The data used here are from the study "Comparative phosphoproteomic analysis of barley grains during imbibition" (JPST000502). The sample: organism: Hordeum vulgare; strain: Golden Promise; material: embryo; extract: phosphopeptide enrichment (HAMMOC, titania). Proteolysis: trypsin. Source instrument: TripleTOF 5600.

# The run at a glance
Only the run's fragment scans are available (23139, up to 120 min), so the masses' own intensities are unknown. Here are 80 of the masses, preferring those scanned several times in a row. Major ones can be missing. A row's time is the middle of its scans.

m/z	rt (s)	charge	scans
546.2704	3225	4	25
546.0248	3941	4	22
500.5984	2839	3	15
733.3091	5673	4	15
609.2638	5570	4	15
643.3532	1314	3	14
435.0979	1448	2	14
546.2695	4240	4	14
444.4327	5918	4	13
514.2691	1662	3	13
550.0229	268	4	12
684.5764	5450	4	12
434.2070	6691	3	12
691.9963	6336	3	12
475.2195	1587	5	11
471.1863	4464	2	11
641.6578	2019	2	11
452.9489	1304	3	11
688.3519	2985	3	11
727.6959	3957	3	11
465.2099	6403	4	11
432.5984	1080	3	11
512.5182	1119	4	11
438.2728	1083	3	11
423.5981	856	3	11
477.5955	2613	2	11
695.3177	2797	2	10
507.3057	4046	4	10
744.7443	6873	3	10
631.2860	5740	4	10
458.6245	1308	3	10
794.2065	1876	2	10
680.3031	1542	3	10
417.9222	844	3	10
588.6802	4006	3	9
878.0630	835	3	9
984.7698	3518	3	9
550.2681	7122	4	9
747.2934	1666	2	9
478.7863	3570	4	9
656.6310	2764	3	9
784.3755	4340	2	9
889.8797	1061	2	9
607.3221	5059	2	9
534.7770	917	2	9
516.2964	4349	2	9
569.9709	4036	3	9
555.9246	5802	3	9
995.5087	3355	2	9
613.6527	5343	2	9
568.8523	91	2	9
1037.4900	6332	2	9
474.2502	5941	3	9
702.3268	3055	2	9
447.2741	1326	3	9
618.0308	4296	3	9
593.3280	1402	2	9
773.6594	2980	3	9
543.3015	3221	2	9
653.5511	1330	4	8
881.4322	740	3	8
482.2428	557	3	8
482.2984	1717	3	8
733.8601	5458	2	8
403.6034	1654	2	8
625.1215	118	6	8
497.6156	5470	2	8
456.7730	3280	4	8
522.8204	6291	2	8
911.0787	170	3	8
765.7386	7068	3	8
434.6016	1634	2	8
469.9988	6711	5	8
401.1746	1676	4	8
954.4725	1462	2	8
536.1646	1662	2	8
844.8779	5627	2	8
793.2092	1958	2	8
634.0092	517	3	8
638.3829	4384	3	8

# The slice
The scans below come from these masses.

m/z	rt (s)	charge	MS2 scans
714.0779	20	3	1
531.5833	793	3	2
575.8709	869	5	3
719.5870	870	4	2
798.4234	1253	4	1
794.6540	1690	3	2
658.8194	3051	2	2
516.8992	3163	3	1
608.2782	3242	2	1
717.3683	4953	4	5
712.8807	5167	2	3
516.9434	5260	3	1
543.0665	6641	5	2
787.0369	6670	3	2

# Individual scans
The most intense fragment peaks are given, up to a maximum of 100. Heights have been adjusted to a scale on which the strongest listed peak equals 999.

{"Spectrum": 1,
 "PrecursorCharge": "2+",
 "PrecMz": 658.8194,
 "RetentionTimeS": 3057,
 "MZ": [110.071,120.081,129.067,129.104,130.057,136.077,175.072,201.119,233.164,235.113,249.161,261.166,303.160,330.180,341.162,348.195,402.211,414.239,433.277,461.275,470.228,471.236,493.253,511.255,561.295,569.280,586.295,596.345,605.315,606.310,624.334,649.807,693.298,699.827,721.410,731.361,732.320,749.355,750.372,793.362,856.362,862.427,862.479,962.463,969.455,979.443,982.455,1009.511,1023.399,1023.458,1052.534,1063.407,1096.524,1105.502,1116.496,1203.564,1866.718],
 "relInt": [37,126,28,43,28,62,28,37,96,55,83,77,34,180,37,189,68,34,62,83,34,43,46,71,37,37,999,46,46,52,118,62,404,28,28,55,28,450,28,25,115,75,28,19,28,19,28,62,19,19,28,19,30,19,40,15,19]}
Call: LSFLYP[Oxidation]SC[Carbamidomethyl]TGR (confidence 70%)
Fragment ions: F immonium 120.081; Y immonium 136.077; b3-H2O 330.180; b3 348.195; b4 461.275; SFLY internal 511.255; a5 596.345; b5 624.334; p-H2O 2+ 649.807; y6 693.298; y7 856.362; y8 969.455; y9 1116.496; y10 1203.564

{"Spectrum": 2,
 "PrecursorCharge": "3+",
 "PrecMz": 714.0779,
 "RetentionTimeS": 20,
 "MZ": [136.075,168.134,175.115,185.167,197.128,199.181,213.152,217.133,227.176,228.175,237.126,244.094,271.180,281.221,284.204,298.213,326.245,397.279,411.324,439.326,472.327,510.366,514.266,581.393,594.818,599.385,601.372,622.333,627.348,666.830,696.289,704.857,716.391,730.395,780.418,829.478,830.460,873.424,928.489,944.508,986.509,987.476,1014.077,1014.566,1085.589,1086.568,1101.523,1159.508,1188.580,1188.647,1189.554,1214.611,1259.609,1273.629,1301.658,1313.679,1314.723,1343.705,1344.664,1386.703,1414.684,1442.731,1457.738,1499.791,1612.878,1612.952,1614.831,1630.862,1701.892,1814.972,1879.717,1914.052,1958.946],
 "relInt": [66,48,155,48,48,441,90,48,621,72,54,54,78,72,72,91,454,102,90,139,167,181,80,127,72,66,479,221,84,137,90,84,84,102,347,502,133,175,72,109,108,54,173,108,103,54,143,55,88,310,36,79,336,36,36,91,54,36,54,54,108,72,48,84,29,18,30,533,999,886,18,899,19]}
Call: ILVLAATNRPFDLDEAIIR (confidence 99%)
Fragment ions: a2 199.181; b2 227.176; y2-NH3 271.180; AII internal 298.213; b3 326.245; LVLA internal 397.279; b4 439.326; y4 472.327; b5 510.366; b6 581.393; y10 2+ 594.818; y5 601.372; y6 716.391; y13 2+ 780.418; y7 829.478; y8 944.508; y18 2+ 1014.077; y10 1188.647; y14 1630.862; y15 1701.892; y16 1814.972; y17 1914.052

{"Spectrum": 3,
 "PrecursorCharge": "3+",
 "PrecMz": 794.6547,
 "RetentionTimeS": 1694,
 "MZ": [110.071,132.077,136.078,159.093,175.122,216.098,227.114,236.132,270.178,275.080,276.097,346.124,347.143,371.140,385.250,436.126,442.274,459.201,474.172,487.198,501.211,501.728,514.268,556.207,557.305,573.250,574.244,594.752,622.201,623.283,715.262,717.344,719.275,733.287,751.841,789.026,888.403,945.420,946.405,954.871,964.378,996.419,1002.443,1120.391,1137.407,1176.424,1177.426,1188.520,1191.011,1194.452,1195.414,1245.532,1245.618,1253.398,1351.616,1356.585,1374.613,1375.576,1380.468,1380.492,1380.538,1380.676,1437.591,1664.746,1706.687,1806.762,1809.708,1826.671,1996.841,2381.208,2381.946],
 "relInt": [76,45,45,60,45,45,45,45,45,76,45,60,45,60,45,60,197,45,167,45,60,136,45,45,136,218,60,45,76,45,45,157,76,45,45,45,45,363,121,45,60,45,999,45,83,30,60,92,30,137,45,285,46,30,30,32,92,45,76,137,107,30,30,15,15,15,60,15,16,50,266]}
Call: no confident match

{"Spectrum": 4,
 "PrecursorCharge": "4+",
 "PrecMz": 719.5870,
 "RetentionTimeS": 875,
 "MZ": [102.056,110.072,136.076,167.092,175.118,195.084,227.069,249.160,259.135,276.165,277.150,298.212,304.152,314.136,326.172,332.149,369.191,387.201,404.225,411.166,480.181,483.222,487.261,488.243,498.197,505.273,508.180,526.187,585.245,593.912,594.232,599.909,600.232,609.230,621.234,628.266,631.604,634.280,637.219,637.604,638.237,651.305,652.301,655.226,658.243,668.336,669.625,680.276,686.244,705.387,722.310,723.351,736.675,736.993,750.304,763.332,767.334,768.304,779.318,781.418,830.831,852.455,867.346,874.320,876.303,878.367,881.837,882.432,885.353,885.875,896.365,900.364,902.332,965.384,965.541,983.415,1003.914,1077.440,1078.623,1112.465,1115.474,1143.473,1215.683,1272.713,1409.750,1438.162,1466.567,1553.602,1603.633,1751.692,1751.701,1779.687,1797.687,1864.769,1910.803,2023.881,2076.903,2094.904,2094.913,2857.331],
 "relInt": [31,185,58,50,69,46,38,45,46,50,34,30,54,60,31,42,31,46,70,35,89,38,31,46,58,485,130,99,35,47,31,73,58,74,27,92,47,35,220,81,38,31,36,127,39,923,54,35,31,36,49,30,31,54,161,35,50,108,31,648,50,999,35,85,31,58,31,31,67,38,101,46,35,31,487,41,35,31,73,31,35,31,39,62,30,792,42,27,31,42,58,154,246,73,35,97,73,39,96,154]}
Call: EDGSHELQSEC[Carbamidomethyl]GHHGHILALYTQTR (confidence 99%)
Fragment ions: a1 102.056; H immonium 110.072; Y immonium 136.076; y1 175.118; b2-H2O 227.069; y2 276.165; ILA internal 298.212; GHH internal 332.149; y3-NH3 387.201; y3 404.225; y4-H2O 487.261; y4-NH3 488.243; a5 498.197; y4 505.273; b5-H2O 508.180; b5 526.187; b16 3+ 599.909; b6-H2O 637.219; b17 3+ 637.604; y5-NH3 651.305; b6 655.226; y5 668.336; y12 2+ 705.387; b20 3+ 736.675; b7-H2O 750.304; b7 768.304; y6 781.418; b15 2+ 830.831; y7 852.455; b8-H2O 878.367; y15 2+ 882.432; b8 896.365; b9-H2O 965.384; y8 965.541; b9 983.415; b18-NH3 2+ 1003.914; y9 1078.623; b10 1112.465; y10 1215.683; y11 1272.713; y12 1409.750; p 2+ 1438.162; b13 1466.567; b14 1603.633; b16-H2O 1779.687; b16 1797.687; b17 1910.803; b18 2023.881; b19-H2O 2076.903; b19 2094.904

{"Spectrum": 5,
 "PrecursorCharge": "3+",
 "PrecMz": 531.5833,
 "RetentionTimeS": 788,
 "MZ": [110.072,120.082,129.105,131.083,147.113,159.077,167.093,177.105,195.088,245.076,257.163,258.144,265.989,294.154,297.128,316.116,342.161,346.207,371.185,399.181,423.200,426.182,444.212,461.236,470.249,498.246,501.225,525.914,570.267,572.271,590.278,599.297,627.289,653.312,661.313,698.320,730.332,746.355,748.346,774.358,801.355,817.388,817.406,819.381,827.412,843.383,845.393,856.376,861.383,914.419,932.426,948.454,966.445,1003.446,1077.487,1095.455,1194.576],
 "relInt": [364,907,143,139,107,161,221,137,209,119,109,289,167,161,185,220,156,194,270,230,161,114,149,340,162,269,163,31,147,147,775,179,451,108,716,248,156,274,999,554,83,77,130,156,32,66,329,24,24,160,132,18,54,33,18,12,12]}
Call: GFGHVEFASAEDAQK (confidence 99%)
Fragment ions: H immonium 110.072; F immonium 120.082; AS-CO internal 131.083; y1 147.113; AS internal 159.077; GH-CO internal 167.093; a2 177.105; GH internal 195.088; ED internal 245.076; y2-NH3 258.144; GHV internal 294.154; AED internal 316.116; y3 346.207; a4 371.185; b4 399.181; b8 2+ 423.200; y4-NH3 444.212; y4 461.236; a5 470.249; b5 498.246; p-NH3 3+ 525.914; y5-H2O 572.271; y5 590.278; a6 599.297; b6 627.289; y6 661.313; y7-H2O 730.332; y7 748.346; b7 774.358; y8 819.381; b8 845.393; b9-H2O 914.419; b9 932.426; y9 966.445; y10-H2O 1077.487; y11 1194.576

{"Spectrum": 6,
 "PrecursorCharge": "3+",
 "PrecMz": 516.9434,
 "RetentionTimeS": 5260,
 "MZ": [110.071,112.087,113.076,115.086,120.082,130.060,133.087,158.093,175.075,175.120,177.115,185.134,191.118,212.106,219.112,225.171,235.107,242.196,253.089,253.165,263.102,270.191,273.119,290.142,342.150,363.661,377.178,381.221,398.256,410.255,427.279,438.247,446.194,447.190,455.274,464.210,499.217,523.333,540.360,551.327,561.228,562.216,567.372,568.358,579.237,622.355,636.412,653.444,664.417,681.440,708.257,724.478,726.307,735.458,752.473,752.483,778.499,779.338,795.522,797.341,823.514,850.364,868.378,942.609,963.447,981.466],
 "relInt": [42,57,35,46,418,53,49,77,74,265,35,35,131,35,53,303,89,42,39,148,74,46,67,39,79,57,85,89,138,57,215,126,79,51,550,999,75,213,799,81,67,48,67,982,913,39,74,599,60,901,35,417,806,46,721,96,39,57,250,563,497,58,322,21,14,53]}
Call: RLQGLLAAFDSSDR (confidence 99%)
Fragment ions: R-NH3 immonium 112.087; F immonium 120.082; y1-NH3 158.093; y1 175.120; b3-NH3 2+ 191.118; AF internal 219.112; FD-CO internal 235.107; a2 242.196; b2-NH3 253.165; FD internal 263.102; b2 270.191; y2-NH3 273.119; y2 290.142; y6 2+ 363.661; y3 377.178; b3-NH3 381.221; b3 398.256; a4 427.279; b4-NH3 438.247; y4-H2O 446.194; y4-NH3 447.190; b4 455.274; y4 464.210; a5 540.360; b5-NH3 551.327; y5-H2O 561.228; y5-NH3 562.216; b5 568.358; y5 579.237; a6 653.444; b6-NH3 664.417; b6 681.440; a7 724.478; y6 726.307; b7-NH3 735.458; b7 752.473; y7-H2O 779.338; a8 795.522; y7 797.341; b8 823.514; y8-H2O 850.364; y8 868.378; y9-H2O 963.447; y9 981.466

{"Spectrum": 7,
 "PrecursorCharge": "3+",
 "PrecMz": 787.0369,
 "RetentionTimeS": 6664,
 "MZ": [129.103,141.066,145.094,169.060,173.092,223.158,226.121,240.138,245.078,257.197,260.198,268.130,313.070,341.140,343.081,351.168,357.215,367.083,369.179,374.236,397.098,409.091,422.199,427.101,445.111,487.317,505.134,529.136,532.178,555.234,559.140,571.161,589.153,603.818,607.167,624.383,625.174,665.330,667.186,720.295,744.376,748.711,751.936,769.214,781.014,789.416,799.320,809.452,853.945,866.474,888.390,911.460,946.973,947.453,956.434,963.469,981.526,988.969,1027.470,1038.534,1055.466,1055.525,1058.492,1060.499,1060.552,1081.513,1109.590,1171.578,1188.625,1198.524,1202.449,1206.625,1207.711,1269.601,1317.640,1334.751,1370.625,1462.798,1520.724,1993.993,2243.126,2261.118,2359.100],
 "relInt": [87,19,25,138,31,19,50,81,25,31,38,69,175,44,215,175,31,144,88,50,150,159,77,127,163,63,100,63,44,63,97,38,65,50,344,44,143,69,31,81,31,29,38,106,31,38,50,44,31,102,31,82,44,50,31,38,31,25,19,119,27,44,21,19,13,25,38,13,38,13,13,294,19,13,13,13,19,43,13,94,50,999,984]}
Call: [Acetyl]-S[Phospho]GVTADEDKKPAGDGGGAHINLK (confidence 98%)
Fragment ions: y1-H2O 129.103; b2-H3PO4 169.060; PAG internal 226.121; y2 260.198; b3-H3PO4 268.130; y3-NH3 357.215; b4-H3PO4 369.179; y3 374.236; y4 487.317; b6-H3PO4 555.234; y13 2+ 603.818; y5 624.383; y16 2+ 789.416; b8-H3PO4 799.320; y8 809.452; y17 2+ 853.945; y9 866.474; y18 2+ 911.460; y19 2+ 946.973; y10 981.526; y20-NH3 2+ 988.969; y11 1038.534; y12 1109.590; y13-H2O 1188.625; y13 1206.625; y15 1462.798; y20 1993.993; p 2359.100

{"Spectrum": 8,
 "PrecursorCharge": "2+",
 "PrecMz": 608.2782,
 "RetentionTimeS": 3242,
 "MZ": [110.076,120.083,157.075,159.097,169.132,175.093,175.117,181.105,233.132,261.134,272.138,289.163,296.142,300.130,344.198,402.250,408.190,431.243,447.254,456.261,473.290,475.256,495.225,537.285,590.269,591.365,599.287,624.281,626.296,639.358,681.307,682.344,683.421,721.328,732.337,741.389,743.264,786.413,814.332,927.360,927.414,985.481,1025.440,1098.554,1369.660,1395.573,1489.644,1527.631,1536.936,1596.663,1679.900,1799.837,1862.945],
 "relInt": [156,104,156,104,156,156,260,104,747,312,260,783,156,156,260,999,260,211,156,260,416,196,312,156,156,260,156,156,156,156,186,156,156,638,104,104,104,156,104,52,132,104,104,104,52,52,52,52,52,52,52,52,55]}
Call: M[Oxidation]LFSPC[Trioxidation]AINR (confidence 90%)
Fragment ions: F immonium 120.083; y1 175.117; a2 233.132; y2-NH3 272.138; y2 289.163; b3-CH4SO 344.198; y3 402.250; b3 408.190; y4-NH3 456.261; y4 473.290; b4 495.225; y5 624.281; y6 721.328; b6 743.264

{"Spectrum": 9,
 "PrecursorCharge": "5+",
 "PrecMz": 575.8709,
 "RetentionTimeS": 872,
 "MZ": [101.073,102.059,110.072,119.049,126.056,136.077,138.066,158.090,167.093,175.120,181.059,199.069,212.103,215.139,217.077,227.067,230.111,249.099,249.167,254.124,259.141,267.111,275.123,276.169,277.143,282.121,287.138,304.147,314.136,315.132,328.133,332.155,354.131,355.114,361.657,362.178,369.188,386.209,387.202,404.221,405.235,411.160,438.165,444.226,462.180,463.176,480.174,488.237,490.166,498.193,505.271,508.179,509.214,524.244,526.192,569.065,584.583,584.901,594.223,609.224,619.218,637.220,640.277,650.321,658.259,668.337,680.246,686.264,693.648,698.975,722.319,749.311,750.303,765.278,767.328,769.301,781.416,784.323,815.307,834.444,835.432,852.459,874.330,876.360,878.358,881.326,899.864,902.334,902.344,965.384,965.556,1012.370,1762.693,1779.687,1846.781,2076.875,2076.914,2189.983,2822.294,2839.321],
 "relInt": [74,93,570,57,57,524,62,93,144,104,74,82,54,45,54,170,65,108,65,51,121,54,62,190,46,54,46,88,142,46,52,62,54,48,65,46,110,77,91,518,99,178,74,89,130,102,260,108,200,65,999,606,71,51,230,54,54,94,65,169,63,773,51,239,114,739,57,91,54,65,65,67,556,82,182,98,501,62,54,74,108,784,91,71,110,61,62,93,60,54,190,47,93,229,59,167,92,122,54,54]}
Same neutral mass as scan 4, in a different charge state and at about the same time. Recurring here: that scan's y1, y2, y3, y4, y5, y6, y7 and y8.
Call: EDGSHELQSEC[Carbamidomethyl]GHHGHILALYTQTR (confidence 90%)
Fragment ions: Q immonium 101.073; H immonium 110.072; Y immonium 136.077; y1-NH3 158.090; y1 175.120; b2-H2O 227.067; HE-H2O internal 249.099; y2-NH3 259.141; HE internal 267.111; HH internal 275.123; y2 276.169; GSH internal 282.121; y3-H2O 386.209; y3-NH3 387.202; y3 404.221; GSHE internal 411.160; y4-NH3 488.237; a5 498.193; y4 505.271; b5-H2O 508.179; b5 526.192; b6-H2O 637.220; y5-H2O 650.321; y5 668.337; b19 3+ 698.975; b7-H2O 750.303; y6 781.416; y7-H2O 834.444; y7-NH3 835.432; y7 852.459; b8-H2O 878.358; b9-H2O 965.384; y8 965.556; b16-H2O 1779.687; b19-H2O 2076.875; b20-H2O 2189.983

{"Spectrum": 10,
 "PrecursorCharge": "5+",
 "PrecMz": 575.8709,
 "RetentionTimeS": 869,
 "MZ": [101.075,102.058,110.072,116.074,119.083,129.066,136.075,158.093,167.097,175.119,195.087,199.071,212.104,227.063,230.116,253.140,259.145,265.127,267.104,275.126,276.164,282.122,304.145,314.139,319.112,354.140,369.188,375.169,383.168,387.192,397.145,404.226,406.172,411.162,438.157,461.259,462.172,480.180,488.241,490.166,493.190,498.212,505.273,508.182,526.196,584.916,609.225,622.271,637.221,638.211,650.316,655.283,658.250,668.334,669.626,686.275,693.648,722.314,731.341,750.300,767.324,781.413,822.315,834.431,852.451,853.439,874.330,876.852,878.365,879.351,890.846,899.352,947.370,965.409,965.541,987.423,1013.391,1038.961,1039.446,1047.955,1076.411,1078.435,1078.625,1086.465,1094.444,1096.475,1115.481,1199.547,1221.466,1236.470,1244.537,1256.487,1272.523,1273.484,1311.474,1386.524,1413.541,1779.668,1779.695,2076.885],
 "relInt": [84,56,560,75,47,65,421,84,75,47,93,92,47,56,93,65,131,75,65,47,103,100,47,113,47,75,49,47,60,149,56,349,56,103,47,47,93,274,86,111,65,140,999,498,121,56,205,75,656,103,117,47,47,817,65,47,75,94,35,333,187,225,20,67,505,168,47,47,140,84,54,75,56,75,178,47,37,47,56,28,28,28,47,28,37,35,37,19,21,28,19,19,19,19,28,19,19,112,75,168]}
Same precursor as scan 9 and at about the same time. Recurring here: that scan's y1, y2, y3, y4, y5, y6, y7 and y8.
Call: EDGSHELQSEC[Carbamidomethyl]GHHGHILALYTQTR (confidence 90%)
Fragment ions: H immonium 110.072; Y immonium 136.075; y1-NH3 158.093; y1 175.119; GH internal 195.087; b2-H2O 227.063; y4 2+ 253.140; HH internal 275.126; y2 276.164; b6-H2O 2+ 319.112; SHE internal 354.140; y3-NH3 387.192; DGSH internal 397.145; y3 404.226; GSHE internal 411.162; y4-NH3 488.241; y4 505.273; b5-H2O 508.182; b5 526.196; b6-H2O 637.221; y5-H2O 650.316; y5 668.334; b7-H2O 750.300; y6 781.413; b15-NH3 2+ 822.315; y7 852.451; b8-H2O 878.365; b8-NH3 879.351; b16-NH3 2+ 890.846; b16 2+ 899.352; b17-NH3 2+ 947.370; b9-H2O 965.409; y8 965.541; b19-H2O 2+ 1038.961; b19-NH3 2+ 1039.446; b19 2+ 1047.955; y9 1078.625; b10-H2O 1094.444; b12-H2O 1311.474; b16-H2O 1779.695; b19-H2O 2076.885

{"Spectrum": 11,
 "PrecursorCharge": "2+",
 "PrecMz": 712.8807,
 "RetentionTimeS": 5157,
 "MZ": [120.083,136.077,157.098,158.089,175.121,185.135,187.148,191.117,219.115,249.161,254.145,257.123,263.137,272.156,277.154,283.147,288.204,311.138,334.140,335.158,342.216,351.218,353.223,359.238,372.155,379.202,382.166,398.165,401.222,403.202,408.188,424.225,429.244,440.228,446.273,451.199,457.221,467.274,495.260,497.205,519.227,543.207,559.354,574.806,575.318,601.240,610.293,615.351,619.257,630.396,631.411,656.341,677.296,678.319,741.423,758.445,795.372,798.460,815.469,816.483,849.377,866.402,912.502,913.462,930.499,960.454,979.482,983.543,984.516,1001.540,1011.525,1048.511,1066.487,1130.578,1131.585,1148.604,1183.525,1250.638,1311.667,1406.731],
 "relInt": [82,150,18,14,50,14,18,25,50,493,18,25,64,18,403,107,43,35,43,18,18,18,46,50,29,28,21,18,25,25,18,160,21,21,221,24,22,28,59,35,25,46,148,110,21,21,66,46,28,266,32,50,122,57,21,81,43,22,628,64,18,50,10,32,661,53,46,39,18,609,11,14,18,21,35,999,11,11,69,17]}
Call: IYFADGQALSALR (confidence 99%)
Fragment ions: F immonium 120.083; Y immonium 136.077; y1 175.121; a2 249.161; GQA internal 257.123; b2 277.154; y2 288.204; YF internal 311.138; FAD internal 334.140; y3-NH3 342.216; y3 359.238; b3 424.225; y4-NH3 429.244; y4 446.273; b4 495.260; YFAD internal 497.205; y5 559.354; y11 2+ 574.806; b5 610.293; y6 630.396; y12 2+ 656.341; y7-NH3 741.423; y7 758.445; b7 795.372; y8-NH3 798.460; y8 815.469; b8-NH3 849.377; b8 866.402; y9-H2O 912.502; y9-NH3 913.462; y9 930.499; b9 979.482; y10-H2O 983.543; y10-NH3 984.516; y10 1001.540; b10-H2O 1048.511; y11-H2O 1130.578; y11-NH3 1131.585; y11 1148.604; b12 1250.638; y12 1311.667

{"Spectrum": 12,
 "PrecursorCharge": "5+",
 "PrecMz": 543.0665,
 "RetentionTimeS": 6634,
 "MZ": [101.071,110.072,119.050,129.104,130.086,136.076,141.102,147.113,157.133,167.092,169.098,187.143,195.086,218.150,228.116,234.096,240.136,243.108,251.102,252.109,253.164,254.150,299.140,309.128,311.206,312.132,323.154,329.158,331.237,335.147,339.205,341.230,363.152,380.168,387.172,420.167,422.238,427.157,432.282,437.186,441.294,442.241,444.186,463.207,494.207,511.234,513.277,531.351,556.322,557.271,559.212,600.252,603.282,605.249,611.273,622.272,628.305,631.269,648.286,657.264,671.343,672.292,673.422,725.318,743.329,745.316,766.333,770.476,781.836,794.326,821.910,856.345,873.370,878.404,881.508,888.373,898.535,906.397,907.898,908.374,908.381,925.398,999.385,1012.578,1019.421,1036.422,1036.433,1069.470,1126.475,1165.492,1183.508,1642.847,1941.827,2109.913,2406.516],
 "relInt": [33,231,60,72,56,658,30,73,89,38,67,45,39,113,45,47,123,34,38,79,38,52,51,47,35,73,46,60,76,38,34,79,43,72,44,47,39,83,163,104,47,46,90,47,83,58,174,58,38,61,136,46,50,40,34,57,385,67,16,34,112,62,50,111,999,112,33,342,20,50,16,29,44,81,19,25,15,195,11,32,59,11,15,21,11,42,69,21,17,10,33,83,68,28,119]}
Call: AIRGDDDYYGGHGQGHNQPAAVTLAK (confidence 99%)
Fragment ions: Q immonium 101.071; H immonium 110.072; y1-H2O 129.104; y1-NH3 130.086; Y immonium 136.076; PA-CO internal 141.102; y1 147.113; a2 157.133; GH-CO internal 167.092; PA internal 169.098; GH internal 195.086; y2 218.150; PAA internal 240.136; NQ internal 243.108; HN internal 252.109; GHN internal 309.128; RGD internal 329.158; y3 331.237; PAAV internal 339.205; b3 341.230; HNQ internal 380.168; y4 432.282; QGHN internal 437.186; IRGD internal 442.241; RGDD internal 444.186; b5 513.277; y5 531.351; b6-NH3 611.273; b6 628.305; y7 673.422; b7-H2O 725.318; b7 743.329; y8 770.476; b15 2+ 781.836; a8 878.404; y9-NH3 881.508; b8-H2O 888.373; y9 898.535; b8 906.397; y10 1012.578; b9 1069.470; b10 1126.475; b11-H2O 1165.492; b11 1183.508; y17 1642.847; b18 1941.827; b20 2109.913

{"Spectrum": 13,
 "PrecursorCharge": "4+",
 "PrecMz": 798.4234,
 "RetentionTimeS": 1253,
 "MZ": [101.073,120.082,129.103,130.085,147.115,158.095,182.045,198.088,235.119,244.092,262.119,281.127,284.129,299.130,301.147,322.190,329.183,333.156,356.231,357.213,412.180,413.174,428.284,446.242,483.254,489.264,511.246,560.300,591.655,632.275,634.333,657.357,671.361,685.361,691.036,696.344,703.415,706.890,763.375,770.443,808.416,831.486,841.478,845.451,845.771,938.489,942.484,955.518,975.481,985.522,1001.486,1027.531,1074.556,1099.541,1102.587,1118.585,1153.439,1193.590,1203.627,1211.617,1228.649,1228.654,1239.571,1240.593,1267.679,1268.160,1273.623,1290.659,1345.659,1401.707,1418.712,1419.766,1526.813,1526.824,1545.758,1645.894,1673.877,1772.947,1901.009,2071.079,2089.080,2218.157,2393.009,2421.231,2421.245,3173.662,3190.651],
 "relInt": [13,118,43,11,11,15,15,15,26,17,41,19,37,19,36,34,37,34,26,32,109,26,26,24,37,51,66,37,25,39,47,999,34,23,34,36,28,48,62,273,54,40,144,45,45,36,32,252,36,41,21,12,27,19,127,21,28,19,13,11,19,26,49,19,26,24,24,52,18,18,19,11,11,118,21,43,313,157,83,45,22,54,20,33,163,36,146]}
Call: KVTVFQQPHYLANFVQSTFNALPADQVK (confidence 99%)
Fragment ions: F immonium 120.082; y1-H2O 129.103; y1-NH3 130.085; y1 147.115; PH internal 235.119; DQ internal 244.092; NF internal 262.119; y6 2+ 329.183; ANF internal 333.156; y3-H2O 356.231; y3-NH3 357.213; PADQ internal 412.180; b4 428.284; LANF internal 446.242; y4 489.264; y5 560.300; b15 3+ 591.655; b16 3+ 634.333; y6 657.357; b11 2+ 671.361; PHYLAN internal 696.344; b6 703.415; b12 2+ 706.890; y7 770.443; b7 831.486; y8 841.478; b22 3+ 845.451; y9-NH3 938.489; b16-NH3 2+ 942.484; y9 955.518; b17-H2O 2+ 985.522; y10 1102.587; b19 2+ 1118.585; y11 1203.627; b10-NH3 1211.617; b10 1228.649; b22 2+ 1267.679; y12-NH3 1273.623; y12 1290.659; y13-NH3 1401.707; y13 1418.712; b13 1526.813; a14 1645.894; b14 1673.877; b15 1772.947; b16 1901.009; b18-H2O 2071.079; b18 2089.080; b19-H2O 2218.157; b21 2421.231; p 3190.651

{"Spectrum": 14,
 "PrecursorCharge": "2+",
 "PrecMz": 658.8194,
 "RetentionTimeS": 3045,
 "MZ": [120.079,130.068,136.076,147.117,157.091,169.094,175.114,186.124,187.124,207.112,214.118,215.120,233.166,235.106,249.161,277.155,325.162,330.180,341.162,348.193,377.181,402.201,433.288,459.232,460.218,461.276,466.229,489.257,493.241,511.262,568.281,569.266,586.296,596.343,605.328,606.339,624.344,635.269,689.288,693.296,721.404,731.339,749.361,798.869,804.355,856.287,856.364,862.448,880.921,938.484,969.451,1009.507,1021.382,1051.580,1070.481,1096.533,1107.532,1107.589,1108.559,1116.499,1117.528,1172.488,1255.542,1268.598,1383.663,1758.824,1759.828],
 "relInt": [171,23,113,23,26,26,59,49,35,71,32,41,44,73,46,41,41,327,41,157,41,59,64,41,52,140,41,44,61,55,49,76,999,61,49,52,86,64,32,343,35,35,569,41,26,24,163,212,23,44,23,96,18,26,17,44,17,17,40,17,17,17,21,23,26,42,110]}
Call: LSFLYP[Oxidation]SC[Carbamidomethyl]TGR (confidence 35%)
Fragment ions: F immonium 120.079; Y immonium 136.076; b3-H2O 330.180; b3 348.193; b4 461.276; a5 596.343; b5-H2O 606.339; b5 624.344; y6 693.296; y7 856.364; y8 969.451; y9 1116.499

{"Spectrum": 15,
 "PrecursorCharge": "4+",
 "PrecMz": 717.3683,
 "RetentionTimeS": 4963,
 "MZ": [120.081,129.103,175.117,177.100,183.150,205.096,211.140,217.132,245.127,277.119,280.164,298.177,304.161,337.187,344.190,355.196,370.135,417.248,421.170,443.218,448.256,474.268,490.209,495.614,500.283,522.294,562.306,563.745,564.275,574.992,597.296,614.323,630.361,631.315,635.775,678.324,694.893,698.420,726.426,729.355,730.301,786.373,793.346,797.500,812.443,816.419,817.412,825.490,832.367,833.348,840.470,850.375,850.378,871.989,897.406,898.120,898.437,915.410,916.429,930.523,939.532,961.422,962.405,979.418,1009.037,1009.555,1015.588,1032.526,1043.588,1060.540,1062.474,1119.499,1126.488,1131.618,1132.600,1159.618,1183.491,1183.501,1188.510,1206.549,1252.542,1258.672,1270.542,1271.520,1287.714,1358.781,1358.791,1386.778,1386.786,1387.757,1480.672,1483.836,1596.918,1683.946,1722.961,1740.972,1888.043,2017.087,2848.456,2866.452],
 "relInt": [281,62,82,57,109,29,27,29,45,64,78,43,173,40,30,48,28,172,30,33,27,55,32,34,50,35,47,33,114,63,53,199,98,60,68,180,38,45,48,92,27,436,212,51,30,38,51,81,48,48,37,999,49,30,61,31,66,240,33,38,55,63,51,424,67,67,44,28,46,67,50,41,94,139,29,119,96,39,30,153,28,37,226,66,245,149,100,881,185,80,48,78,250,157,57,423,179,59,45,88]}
Call: KVGYNPDK[Trimethyl]VPFVPISGFEGDNM[Oxidation]IER (confidence 70%)
Fragment ions: F immonium 120.081; y1 175.117; GF internal 205.096; PF-CO internal 217.132; PF internal 245.127; FE internal 277.119; PIS-H2O internal 280.164; PIS internal 298.177; y2 304.161; PISG internal 355.196; y3 417.248; SGFE internal 421.170; b4 448.256; y8 2+ 490.209; y4-CH4SO 500.283; b9 2+ 522.294; b5 562.306; y9 2+ 563.745; y4 564.275; y5-CH4SO 614.323; PISGFE internal 631.315; y11 2+ 635.775; y5 678.324; y6-CH4SO 729.355; y7-CH4SO 786.373; y6 793.346; b22 3+ 817.412; y7-H2O 832.367; y7-NH3 833.348; y7 850.375; b24 3+ 898.120; y8-NH3 962.405; y8 979.418; b18 2+ 1009.037; b9 1043.588; y9 1126.488; y10 1183.501; y11-CH4SO 1206.549; y11-H2O 1252.542; y11 1270.542; b11 1287.714; a12 1358.781; b12 1386.778; y13 1480.672; b13 1483.836; b14 1596.918; b15 1683.946; b16-H2O 1722.961; b16 1740.972; b17 1888.043; b18 2017.087; p 2866.452

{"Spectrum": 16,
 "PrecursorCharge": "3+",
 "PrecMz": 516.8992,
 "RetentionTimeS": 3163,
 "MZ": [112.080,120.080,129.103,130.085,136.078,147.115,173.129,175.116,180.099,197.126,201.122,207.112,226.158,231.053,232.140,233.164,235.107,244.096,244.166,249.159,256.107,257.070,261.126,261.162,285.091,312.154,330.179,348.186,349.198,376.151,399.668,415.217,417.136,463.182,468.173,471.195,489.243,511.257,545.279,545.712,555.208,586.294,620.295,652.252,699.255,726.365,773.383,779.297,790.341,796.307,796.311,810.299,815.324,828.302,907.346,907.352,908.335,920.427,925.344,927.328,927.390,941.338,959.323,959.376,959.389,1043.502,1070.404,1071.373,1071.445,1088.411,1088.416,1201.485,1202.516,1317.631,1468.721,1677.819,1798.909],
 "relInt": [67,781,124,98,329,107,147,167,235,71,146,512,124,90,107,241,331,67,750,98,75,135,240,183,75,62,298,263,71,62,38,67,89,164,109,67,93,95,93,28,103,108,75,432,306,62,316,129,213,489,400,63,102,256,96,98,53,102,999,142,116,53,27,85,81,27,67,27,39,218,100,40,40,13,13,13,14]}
Call: LSFLYPSC[Glutathione]TGR (confidence 85%)
Fragment ions: F immonium 120.080; Y immonium 136.078; a2 173.129; y1 175.116; b2 201.122; y2 232.140; b3-H2O 330.179; b3 348.186; y6 2+ 463.182; SFLY internal 511.257; y5-H2O 810.299; y5 828.302; y6-H2O 907.346; y6-NH3 908.335; y6 925.344; y7-H2O 1070.404; y7-NH3 1071.373; y7 1088.416; y8 1201.485

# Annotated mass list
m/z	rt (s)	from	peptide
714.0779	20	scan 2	ILVLAATNRPFDLDEAIIR
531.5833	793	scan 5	GFGHVEFASAEDAQK
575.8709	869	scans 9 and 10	EDGSHELQSEC[Carbamidomethyl]GHHGHILALYTQTR
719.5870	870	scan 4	EDGSHELQSEC[Carbamidomethyl]GHHGHILALYTQTR
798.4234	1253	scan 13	KVTVFQQPHYLANFVQSTFNALPADQVK
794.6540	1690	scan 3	no label
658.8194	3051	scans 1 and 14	LSFLYP[Oxidation]SC[Carbamidomethyl]TGR (uncertain)
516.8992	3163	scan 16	LSFLYPSC[Glutathione]TGR
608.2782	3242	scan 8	M[Oxidation]LFSPC[Trioxidation]AINR
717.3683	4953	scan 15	KVGYNPDK[Trimethyl]VPFVPISGFEGDNM[Oxidation]IER (uncertain)
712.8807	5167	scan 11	IYFADGQALSALR
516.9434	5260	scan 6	RLQGLLAAFDSSDR
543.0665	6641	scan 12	AIRGDDDYYGGHGQGHNQPAAVTLAK
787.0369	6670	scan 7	[Acetyl]-S[Phospho]GVTADEDKKPAGDGGGAHINLK